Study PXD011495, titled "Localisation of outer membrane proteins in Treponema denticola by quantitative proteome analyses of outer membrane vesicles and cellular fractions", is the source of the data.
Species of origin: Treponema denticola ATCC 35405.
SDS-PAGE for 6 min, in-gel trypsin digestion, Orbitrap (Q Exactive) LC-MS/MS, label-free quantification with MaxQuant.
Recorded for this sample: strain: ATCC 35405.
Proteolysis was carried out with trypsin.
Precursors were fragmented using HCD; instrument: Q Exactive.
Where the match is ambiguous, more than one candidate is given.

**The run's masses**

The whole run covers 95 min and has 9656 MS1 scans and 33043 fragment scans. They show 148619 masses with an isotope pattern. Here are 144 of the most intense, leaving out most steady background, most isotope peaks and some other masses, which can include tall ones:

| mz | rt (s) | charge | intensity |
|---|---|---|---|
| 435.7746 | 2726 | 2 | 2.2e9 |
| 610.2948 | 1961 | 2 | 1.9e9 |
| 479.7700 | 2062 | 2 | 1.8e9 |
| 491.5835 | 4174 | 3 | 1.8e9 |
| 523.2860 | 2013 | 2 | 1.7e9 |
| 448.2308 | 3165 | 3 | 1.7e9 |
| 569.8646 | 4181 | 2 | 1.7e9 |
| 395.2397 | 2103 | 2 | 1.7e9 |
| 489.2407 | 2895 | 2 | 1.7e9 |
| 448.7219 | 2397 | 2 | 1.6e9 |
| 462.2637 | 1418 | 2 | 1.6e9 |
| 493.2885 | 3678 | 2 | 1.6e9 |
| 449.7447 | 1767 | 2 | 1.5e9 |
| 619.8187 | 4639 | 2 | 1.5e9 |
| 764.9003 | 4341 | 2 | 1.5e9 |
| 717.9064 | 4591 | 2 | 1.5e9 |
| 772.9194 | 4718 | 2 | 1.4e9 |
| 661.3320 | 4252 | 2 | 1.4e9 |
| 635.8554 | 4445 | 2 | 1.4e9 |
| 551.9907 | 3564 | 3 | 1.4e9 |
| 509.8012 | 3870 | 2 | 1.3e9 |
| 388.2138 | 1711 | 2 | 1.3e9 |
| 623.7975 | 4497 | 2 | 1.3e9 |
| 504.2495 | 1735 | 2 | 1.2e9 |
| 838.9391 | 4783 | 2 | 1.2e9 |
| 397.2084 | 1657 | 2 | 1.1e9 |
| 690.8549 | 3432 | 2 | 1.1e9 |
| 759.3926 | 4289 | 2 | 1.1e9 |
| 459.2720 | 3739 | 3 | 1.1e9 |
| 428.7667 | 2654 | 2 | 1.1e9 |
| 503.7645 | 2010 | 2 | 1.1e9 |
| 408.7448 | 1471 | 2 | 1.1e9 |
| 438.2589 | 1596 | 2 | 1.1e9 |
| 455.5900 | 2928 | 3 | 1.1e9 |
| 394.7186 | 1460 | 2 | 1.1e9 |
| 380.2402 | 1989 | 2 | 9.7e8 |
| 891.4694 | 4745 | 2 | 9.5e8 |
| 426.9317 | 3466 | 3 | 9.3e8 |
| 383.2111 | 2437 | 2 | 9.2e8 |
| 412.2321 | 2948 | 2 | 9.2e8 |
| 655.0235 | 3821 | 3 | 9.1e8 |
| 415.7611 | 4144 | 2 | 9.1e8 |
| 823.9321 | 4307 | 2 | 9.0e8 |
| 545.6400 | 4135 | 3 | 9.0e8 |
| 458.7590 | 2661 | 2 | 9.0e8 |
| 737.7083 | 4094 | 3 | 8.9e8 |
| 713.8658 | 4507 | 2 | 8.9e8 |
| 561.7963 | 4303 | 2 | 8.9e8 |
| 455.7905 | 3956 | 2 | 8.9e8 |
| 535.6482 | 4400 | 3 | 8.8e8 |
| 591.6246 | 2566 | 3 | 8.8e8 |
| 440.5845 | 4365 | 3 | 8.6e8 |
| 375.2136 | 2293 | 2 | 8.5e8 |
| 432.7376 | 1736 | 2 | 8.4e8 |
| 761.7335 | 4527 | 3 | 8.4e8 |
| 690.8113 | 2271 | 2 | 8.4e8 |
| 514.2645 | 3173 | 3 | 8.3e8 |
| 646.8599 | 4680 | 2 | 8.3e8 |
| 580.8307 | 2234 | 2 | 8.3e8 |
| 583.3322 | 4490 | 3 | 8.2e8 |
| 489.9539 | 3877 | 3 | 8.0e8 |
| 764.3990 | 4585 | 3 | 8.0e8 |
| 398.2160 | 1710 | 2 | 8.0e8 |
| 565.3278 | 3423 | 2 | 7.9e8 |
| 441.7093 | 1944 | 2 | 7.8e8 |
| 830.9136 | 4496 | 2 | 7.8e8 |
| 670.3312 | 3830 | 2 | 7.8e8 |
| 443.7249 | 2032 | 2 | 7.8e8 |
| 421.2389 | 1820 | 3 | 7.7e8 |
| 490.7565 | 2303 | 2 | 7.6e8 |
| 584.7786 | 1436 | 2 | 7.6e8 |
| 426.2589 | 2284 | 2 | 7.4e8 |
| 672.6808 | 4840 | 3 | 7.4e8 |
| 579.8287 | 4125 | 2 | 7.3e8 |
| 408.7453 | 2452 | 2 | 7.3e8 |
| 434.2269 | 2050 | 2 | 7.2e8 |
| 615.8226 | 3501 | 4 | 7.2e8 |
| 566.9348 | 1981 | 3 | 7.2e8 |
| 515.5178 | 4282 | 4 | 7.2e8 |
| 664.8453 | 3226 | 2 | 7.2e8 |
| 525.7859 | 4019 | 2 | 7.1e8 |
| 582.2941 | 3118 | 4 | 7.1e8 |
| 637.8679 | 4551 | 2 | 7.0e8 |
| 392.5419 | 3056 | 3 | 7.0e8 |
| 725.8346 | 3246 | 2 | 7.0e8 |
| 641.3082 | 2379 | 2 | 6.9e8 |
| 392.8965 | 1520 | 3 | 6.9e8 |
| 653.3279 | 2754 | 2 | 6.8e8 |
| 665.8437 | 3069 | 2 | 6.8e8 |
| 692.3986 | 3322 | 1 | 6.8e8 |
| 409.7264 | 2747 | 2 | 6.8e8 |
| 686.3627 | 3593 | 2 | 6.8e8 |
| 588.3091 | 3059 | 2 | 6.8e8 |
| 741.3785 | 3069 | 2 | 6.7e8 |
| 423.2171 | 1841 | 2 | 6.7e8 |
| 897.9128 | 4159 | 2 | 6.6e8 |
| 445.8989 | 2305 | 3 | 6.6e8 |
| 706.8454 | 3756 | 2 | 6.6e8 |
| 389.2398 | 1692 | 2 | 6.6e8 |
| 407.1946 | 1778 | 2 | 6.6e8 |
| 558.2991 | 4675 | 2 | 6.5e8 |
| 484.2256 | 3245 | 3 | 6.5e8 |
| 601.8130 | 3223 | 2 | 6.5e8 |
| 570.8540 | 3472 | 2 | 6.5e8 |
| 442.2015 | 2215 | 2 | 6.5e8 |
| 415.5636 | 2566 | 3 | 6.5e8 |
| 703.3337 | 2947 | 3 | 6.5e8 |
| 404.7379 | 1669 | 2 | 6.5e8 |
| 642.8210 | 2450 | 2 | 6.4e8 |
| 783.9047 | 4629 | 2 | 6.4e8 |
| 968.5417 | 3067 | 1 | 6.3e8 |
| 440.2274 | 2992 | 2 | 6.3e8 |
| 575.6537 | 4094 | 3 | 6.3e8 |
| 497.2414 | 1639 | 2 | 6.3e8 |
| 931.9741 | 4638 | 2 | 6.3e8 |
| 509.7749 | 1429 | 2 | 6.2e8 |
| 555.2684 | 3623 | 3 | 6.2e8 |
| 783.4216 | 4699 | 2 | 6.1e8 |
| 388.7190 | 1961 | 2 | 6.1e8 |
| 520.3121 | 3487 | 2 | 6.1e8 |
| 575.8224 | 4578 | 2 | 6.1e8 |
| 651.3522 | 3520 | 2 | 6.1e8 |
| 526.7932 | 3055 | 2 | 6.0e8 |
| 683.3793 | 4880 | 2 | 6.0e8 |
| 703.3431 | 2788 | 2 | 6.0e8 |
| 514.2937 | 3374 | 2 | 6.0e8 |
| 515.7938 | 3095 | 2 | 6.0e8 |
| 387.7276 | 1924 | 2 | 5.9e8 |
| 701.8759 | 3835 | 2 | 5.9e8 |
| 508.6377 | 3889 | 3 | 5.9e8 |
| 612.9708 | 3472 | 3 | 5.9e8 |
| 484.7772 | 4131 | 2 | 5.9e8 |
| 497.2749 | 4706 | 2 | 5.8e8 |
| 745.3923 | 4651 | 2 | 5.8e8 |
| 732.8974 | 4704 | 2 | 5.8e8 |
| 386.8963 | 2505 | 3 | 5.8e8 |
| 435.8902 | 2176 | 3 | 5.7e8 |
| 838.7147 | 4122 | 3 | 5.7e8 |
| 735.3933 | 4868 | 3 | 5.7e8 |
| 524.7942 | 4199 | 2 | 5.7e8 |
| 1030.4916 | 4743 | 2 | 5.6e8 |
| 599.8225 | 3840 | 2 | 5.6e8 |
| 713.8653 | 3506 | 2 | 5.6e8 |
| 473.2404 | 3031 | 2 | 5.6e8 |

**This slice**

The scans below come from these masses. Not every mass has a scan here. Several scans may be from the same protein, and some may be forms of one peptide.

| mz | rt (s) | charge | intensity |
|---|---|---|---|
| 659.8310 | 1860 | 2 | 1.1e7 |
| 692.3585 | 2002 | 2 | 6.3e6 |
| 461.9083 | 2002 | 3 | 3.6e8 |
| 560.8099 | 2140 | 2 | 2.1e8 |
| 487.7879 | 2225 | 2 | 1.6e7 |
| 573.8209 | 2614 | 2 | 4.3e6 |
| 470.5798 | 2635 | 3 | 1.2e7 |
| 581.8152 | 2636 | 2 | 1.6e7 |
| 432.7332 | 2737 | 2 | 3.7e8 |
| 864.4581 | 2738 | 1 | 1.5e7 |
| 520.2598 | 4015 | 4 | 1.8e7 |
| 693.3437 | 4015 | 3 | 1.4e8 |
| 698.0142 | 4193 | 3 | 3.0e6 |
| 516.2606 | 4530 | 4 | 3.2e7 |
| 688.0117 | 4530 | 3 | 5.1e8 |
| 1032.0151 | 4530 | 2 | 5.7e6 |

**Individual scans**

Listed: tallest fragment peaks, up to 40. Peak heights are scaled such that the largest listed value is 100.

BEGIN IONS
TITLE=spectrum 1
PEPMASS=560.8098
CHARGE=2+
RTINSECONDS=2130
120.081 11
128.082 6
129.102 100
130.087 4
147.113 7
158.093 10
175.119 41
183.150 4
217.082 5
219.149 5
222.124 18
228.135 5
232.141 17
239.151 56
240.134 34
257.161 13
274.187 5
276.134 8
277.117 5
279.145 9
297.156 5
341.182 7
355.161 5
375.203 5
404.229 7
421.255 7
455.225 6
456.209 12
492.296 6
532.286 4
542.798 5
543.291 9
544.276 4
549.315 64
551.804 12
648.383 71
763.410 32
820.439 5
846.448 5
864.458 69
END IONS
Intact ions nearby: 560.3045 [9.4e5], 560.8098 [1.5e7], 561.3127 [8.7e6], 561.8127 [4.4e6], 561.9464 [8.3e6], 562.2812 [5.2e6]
Possible peptides:
  QKTDVGAFVR | very high, 99%
Protein: Cytoplasmic filament protein A (cfpA, Q73PF7)
Fragment assignments: y6 (648.383), y8 (864.458), y5 (549.315), b2-H2O (239.151), y1 (175.119), b2-NH3 (240.134), y7 (763.410), b2 (257.161), precursor-H2O^2 (551.804), b4-NH3 (456.209), immonium F (120.081), y1-NH3 (158.093), int GAF (276.134), y3-NH3 (404.229), y3 (421.255), b3-NH3 (341.182), b4-H2O (455.225), y4 (492.296), y8-H2O (846.448), y2 (274.187), int TD (217.082), int VGA (228.135), int VGAF (375.203), y5-NH3 (532.286)

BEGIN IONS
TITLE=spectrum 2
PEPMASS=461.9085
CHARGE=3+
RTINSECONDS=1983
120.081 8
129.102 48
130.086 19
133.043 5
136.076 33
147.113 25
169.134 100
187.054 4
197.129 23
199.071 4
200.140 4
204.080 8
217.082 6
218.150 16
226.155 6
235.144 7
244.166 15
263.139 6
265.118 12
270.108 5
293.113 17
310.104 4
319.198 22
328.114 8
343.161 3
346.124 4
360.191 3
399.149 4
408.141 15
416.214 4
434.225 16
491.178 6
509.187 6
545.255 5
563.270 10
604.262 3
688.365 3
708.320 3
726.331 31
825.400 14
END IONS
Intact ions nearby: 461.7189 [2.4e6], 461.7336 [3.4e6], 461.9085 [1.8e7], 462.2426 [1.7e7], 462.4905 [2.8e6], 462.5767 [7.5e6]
Possible peptides:
  C[+57.0215]AFKDNLYKPK | low, 60%
  something else | low, 40%
Protein: Cytoplasmic filament protein A (cfpA, Q73PF7), if the peptide is right
Fragment assignments: y1-H2O (129.102), immonium Y (136.076), y1 (147.113), y1-NH3 (130.086), y2 (244.166), immonium F (120.081), a2 (204.080), y2-H2O (226.155), a1 (133.043), int DNL (343.161), b5-H2O (604.262)

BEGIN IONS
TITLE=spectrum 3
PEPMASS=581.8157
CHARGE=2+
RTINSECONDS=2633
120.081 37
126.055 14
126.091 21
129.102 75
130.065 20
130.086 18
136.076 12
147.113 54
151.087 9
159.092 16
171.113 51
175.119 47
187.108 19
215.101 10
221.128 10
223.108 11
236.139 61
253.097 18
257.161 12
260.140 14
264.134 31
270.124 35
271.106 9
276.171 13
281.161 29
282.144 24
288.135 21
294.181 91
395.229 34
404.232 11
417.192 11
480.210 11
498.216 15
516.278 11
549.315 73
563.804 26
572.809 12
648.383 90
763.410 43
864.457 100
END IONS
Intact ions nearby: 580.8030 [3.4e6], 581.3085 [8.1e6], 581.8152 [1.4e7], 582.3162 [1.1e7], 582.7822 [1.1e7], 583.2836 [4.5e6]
Relative to scan 1, the neutral mass is about 42.01 Da heavier. The peaks in common include that scan's y1, y5, y6, y7 and y8.
Possible peptides:
  [+42.0106]-QKTDVGAFVR | moderate, 80%
  QK[+42.0106]TDVGAFVR | very low, 5%
  something else | very low, 15%
Protein: Cytoplasmic filament protein A (cfpA, Q73PF7)
Fragment assignments, taking the likeliest candidate: y8 (864.457), y6 (648.383), y5 (549.315), y1 (175.119), y7 (763.410), immonium F (120.081), b2-H2O (281.161), b2-NH3 (282.144), int DV-CO (187.108), b4-NH3 (498.216), precursor-H2O^2 (572.809), y2-NH3 (257.161), y3-NH3 (404.232), int DV (215.101)

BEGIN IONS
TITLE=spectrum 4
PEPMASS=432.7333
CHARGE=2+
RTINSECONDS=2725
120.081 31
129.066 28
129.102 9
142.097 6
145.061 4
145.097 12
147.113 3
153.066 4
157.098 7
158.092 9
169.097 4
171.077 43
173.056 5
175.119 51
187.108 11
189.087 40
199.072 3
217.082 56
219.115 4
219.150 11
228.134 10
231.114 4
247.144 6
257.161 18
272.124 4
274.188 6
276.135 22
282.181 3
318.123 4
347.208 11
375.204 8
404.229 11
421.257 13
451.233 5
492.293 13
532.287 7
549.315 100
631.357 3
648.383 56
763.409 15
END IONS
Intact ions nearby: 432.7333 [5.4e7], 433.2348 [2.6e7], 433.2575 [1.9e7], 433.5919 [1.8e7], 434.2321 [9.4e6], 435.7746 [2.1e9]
Compared with scan 1, the neutral mass is about 256.15 Da lighter. Shared peaks include that scan's y1, y2, y3, y4, y5, y6 and y7.
Possible peptides:
  TDVGAFVR | very high, 99%
Protein: Cytoplasmic filament protein A (cfpA, Q73PF7)
Fragment assignments: y5 (549.315), b2 (217.082), y6 (648.383), y1 (175.119), a2 (189.087), immonium F (120.081), int GA (129.066), int GAF (276.135), y2-NH3 (257.161), y7 (763.409), y3 (421.257), y4 (492.293), y3-NH3 (404.229), int FV-CO (219.150), int VGA (228.134), int VG-CO (129.102), y1-NH3 (158.092), int VGAF (375.204), int VG (157.098), y5-NH3 (532.287), y2 (274.188), int FV (247.144), int AF (219.115), int DVG (272.124), y6-NH3 (631.357), b2-H2O (199.072)

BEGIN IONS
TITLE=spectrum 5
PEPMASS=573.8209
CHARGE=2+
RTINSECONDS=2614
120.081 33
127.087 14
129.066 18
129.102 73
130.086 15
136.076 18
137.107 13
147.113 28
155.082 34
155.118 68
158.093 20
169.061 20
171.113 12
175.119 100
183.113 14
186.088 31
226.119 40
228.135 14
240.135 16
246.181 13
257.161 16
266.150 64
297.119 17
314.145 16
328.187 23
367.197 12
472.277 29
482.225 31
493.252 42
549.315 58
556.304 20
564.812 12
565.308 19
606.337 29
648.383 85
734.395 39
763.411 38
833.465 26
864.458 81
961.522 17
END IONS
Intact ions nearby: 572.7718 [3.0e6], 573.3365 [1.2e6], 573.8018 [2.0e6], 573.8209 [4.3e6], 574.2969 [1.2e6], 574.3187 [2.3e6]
Compared with scan 1, the neutral mass is about 26.02 Da heavier. Recurring here: that scan's y1, y5, y6, y7 and y8.
Possible peptides:
  [+26.0157]-QKTDVGAFVR | moderate, 80%
  something else | very low, 20%
Protein: Cytoplasmic filament protein A (cfpA, Q73PF7), if the peptide is right
Fragment assignments: y1 (175.119), y6 (648.383), y8 (864.458), b2-NH3 (266.150), y5 (549.315), y7 (763.411), b1 (155.082), immonium F (120.081), b4-NH3 (482.225), y1-NH3 (158.093), precursor-NH3^2 (565.308), int GA (129.066), y2-NH3 (257.161), int VGA (228.135), a1 (127.087), precursor-H2O^2 (564.812), b3-NH3 (367.197)

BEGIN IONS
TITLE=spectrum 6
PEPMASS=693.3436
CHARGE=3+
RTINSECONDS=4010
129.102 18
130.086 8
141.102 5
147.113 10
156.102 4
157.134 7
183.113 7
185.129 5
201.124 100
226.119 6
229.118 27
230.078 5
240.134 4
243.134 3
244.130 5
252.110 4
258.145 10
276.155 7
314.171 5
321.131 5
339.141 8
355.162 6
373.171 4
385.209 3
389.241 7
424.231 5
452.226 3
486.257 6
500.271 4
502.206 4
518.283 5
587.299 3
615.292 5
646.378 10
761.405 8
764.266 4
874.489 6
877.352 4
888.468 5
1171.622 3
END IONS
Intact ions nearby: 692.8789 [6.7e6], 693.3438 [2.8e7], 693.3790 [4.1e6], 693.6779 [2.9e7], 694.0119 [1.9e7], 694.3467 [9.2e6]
Possible peptides:
  DLLSNHYM[+15.9949]DVIDKEIEK | very high, 99%
Protein: Cytoplasmic filament protein A (cfpA, Q73PF7)
Fragment assignments: a2 (201.124), b2 (229.118), y1-H2O (129.102), y1 (147.113), y2-H2O (258.145), y5 (646.378), int SNH (339.141), y6 (761.405), y1-NH3 (130.086), y2 (276.155), y3 (389.241), y7 (874.489), int DKE-H2O (355.162), int IDKE (486.257), y4 (518.283), int DK (244.130), int SNH-H2O (321.131), y4-H2O (500.271), int SNHY (502.206), int DKE (373.171), int NH (252.110), y10-CH4SO (1171.622), int LSNH (452.226), int EI (243.134)

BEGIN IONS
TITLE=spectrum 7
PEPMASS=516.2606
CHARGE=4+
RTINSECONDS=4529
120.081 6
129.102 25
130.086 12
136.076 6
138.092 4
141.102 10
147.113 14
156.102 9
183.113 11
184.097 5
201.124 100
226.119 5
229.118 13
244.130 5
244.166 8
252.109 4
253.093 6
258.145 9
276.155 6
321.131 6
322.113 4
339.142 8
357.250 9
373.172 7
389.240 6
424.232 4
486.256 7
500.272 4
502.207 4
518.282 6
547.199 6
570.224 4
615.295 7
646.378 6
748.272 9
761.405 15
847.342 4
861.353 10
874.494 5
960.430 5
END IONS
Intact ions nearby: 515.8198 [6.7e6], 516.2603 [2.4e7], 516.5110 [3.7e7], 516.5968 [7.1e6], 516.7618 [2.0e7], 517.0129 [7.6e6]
Relative to scan 6, this peptide measures about 16.00 Da lighter. Shared peaks include that scan's b2, y1, y2, y3, y4, y5, y6 and y7.
Possible peptides:
  DLLSNHYMDVIDKEIEK | very high, 99%
Protein: Cytoplasmic filament protein A (cfpA, Q73PF7)
Fragment assignments: a2 (201.124), y1-H2O (129.102), y6 (761.405), y1 (147.113), b2 (229.118), y1-NH3 (130.086), y2-H2O (258.145), int SNH (339.142), int DKE (373.172), int IDKE (486.256), y5 (646.378), immonium Y (136.076), y4 (518.282), int SNH-H2O (321.131), y3 (389.240), int HYMD (547.199), y2 (276.155), int DK (244.130), y7 (874.494), int SNHY (502.207), int NH (252.109), y4-H2O (500.272)

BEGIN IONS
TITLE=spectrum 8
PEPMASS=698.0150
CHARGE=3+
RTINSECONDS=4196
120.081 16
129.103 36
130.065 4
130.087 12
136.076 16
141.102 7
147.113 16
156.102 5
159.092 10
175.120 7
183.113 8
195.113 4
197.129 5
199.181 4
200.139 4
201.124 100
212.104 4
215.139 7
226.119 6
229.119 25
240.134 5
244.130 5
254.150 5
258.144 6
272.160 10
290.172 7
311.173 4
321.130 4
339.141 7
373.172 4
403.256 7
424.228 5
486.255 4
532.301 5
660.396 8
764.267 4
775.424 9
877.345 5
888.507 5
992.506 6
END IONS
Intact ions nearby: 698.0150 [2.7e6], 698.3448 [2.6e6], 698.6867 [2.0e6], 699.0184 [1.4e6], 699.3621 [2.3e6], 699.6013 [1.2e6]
Against scan 6, this peptide measures about 14.01 Da heavier. The peaks in common include scan 6's b2 and y1. Shifted by that mass: scan 6's y2 to 290.172, y3 to 403.256, y4 to 532.301, y5 to 660.396, y6 to 775.424.
Possible peptides:
  DLLSNHYM[+15.9949]DVIDKEIE[+14.0157]K | high, 90%
Protein: Cytoplasmic filament protein A (cfpA, Q73PF7)
Fragment assignments: a2 (201.124), y1-H2O (129.103), b2 (229.119), immonium Y (136.076), y1 (147.113), y1-NH3 (130.087), y2-H2O (272.160), y6 (775.424), y5 (660.396), y3 (403.256), y2 (290.172), int SNH (339.141), int KE (258.144), y7 (888.507), int KE-H2O (240.134), int DK (244.130), y4 (532.301), int SNH-H2O (321.130), int IDKE (486.255), int DKE (373.172)

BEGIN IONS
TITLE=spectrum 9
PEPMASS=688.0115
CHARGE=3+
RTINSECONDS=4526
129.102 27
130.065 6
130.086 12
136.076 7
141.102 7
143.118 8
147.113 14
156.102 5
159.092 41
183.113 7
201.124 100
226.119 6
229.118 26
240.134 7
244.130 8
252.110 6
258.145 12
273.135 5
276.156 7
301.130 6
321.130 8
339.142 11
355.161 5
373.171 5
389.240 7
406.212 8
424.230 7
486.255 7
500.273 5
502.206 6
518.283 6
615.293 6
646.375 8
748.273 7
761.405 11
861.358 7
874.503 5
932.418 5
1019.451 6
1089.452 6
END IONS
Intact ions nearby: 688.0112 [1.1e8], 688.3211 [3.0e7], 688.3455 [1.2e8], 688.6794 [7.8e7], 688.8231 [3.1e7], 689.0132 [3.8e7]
The same neutral mass as scan 7, in a different charge state and at about the same time. Shared peaks include scan 7's b2, y1, y2, y3, y4, y5 and y6.
Possible peptides:
  DLLSNHYMDVIDKEIEK | very high, 99%
Protein: Cytoplasmic filament protein A (cfpA, Q73PF7)
Fragment assignments: a2 (201.124), y1-H2O (129.102), b2 (229.118), y1 (147.113), y1-NH3 (130.086), y2-H2O (258.145), int SNH (339.142), y6 (761.405), y5 (646.375), int DK (244.130), int SNH-H2O (321.130), y2 (276.156), y3 (389.240), int IDKE (486.255), immonium Y (136.076), int HY (301.130), int SNHY (502.206), y4 (518.283), int NH (252.110), int DKE (373.171), int HY-CO (273.135), int DKE-H2O (355.161), y4-H2O (500.273)

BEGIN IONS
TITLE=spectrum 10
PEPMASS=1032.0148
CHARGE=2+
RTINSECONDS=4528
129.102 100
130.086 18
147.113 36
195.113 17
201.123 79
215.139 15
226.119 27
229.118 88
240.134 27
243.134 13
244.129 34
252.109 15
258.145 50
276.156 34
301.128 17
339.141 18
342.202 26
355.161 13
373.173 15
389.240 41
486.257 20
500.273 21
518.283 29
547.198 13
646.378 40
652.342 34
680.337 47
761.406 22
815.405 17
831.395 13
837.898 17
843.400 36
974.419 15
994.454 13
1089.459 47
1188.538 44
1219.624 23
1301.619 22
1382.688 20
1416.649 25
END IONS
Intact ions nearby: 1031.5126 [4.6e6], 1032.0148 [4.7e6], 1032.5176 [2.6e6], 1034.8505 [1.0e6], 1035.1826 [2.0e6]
Possible peptides:
  DLLSNHYMDVIDKEIEK with an M+1 precursor | very high, 99%
Protein: Cytoplasmic filament protein A (cfpA, Q73PF7)
Fragment assignments: y1-H2O (129.102), b2 (229.118), a2 (201.123), y2-H2O (258.145), b9 (1089.459), b6 (680.337), b10 (1188.538), y3 (389.240), y5 (646.378), b7 (843.400), y1 (147.113), y2 (276.156), a6 (652.342), int DK (244.129), y4 (518.283), b3 (342.202), b12 (1416.649), y10 (1219.624), b11 (1301.619), y6 (761.406), y4-H2O (500.273), y11 (1382.688), int IDKE (486.257), y1-NH3 (130.086), int SNH (339.141), a7 (815.405), int HY (301.128), int DKE (373.173), int EI-CO (215.139), int NH (252.109), int EI (243.134), int HYMD (547.198), int DKE-H2O (355.161)

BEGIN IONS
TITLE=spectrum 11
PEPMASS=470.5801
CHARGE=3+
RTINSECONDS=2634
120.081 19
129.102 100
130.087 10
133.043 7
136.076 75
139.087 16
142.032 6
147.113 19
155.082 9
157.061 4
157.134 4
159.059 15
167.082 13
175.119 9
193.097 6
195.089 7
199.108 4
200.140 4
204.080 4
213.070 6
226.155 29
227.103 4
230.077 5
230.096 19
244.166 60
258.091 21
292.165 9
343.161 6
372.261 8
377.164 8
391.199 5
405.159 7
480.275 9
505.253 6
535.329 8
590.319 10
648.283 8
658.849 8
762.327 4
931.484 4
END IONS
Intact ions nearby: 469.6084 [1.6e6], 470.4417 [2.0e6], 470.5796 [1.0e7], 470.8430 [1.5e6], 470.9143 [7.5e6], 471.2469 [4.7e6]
Possible peptides:
  [+26.0157]-C[+57.0215]AFKDNLYKPK | high, 85%
  something else | very low, 15%
Protein: Cytoplasmic filament protein A (cfpA, Q73PF7)
Fragment assignments: y1-H2O (129.102), immonium Y (136.076), y2 (244.166), y2-H2O (226.155), b2 (258.091), a2 (230.096), y1 (147.113), immonium F (120.081), a1 (159.059), y1-NH3 (130.087), int YK (292.165), y3 (372.261), y4 (535.329), b5 (648.283), a3 (377.164), b3 (405.159), immonium C(cam) (133.043), int DNL (343.161), int FKD (391.199), int DN (230.077), b6 (762.327)

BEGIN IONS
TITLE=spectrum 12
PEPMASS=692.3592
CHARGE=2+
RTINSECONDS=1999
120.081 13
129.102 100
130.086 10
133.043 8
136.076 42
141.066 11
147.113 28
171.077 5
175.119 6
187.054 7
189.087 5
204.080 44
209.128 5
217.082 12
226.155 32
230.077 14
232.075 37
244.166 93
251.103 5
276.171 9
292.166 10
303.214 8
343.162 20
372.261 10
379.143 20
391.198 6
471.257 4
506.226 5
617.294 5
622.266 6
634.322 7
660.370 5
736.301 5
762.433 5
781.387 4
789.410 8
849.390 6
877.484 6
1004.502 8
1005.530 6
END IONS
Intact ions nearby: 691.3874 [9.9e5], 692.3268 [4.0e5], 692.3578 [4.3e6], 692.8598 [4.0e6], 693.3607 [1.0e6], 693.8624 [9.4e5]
Relative to scan 11, this peptide measures about 26.01 Da lighter. The peaks in common include scan 11's y1, y2 and y3. Moved by the same mass: that scan's b2 to 232.075, b3 to 379.143, b5 to 622.266.
Possible peptides:
  C[+57.0215]AFKDNLYKPK | very high, 99%
Protein: Cytoplasmic filament protein A (cfpA, Q73PF7)
Fragment assignments: y1-H2O (129.102), y2 (244.166), a2 (204.080), immonium Y (136.076), b2 (232.075), y2-H2O (226.155), y1 (147.113), b3 (379.143), int DNL (343.162), int DN (230.077), immonium F (120.081), int YK (292.166), y3 (372.261), y1-NH3 (130.086), int FK (276.171), a1 (133.043), int FKD (391.198), y7 (877.484), b5 (622.266), b7 (849.390), int DNLY (506.226), int KDNL (471.257)

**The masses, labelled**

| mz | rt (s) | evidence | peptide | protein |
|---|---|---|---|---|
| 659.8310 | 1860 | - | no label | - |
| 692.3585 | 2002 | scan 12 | C[+57.0215]AFKDNLYKPK | cfpA |
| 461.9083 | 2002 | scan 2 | C[+57.0215]AFKDNLYKPK (uncertain) | cfpA, if the peptide is right |
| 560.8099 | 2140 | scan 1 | QKTDVGAFVR | cfpA |
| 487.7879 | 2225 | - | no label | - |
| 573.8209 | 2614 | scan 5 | [+26.0157]-QKTDVGAFVR (uncertain) | cfpA, if the peptide is right |
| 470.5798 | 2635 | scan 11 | [+26.0157]-C[+57.0215]AFKDNLYKPK | cfpA |
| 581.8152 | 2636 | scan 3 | [+42.0106]-QKTDVGAFVR (site uncertain) | cfpA |
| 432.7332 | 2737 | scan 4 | TDVGAFVR | cfpA |
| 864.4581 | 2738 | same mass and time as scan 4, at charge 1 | TDVGAFVR | cfpA |
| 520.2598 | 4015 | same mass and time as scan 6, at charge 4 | DLLSNHYM[+15.9949]DVIDKEIEK | cfpA |
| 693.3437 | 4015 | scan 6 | DLLSNHYM[+15.9949]DVIDKEIEK | cfpA |
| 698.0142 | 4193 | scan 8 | DLLSNHYM[+15.9949]DVIDKEIE[+14.0157]K | cfpA |
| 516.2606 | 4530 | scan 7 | DLLSNHYMDVIDKEIEK | cfpA |
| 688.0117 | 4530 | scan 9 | DLLSNHYMDVIDKEIEK | cfpA |
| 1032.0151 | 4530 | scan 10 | DLLSNHYMDVIDKEIEK with an M+1 precursor | cfpA |

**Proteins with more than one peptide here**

- Scans 1, 3, 4, 6, 7, 8, 9, 10, 11 and 12: 4 peptides of Cytoplasmic filament protein A (cfpA, Q73PF7). These scans cover residues 172-181, 191-201 and 234-250 of its 682 residues. Scans 2 and 5 may belong here too.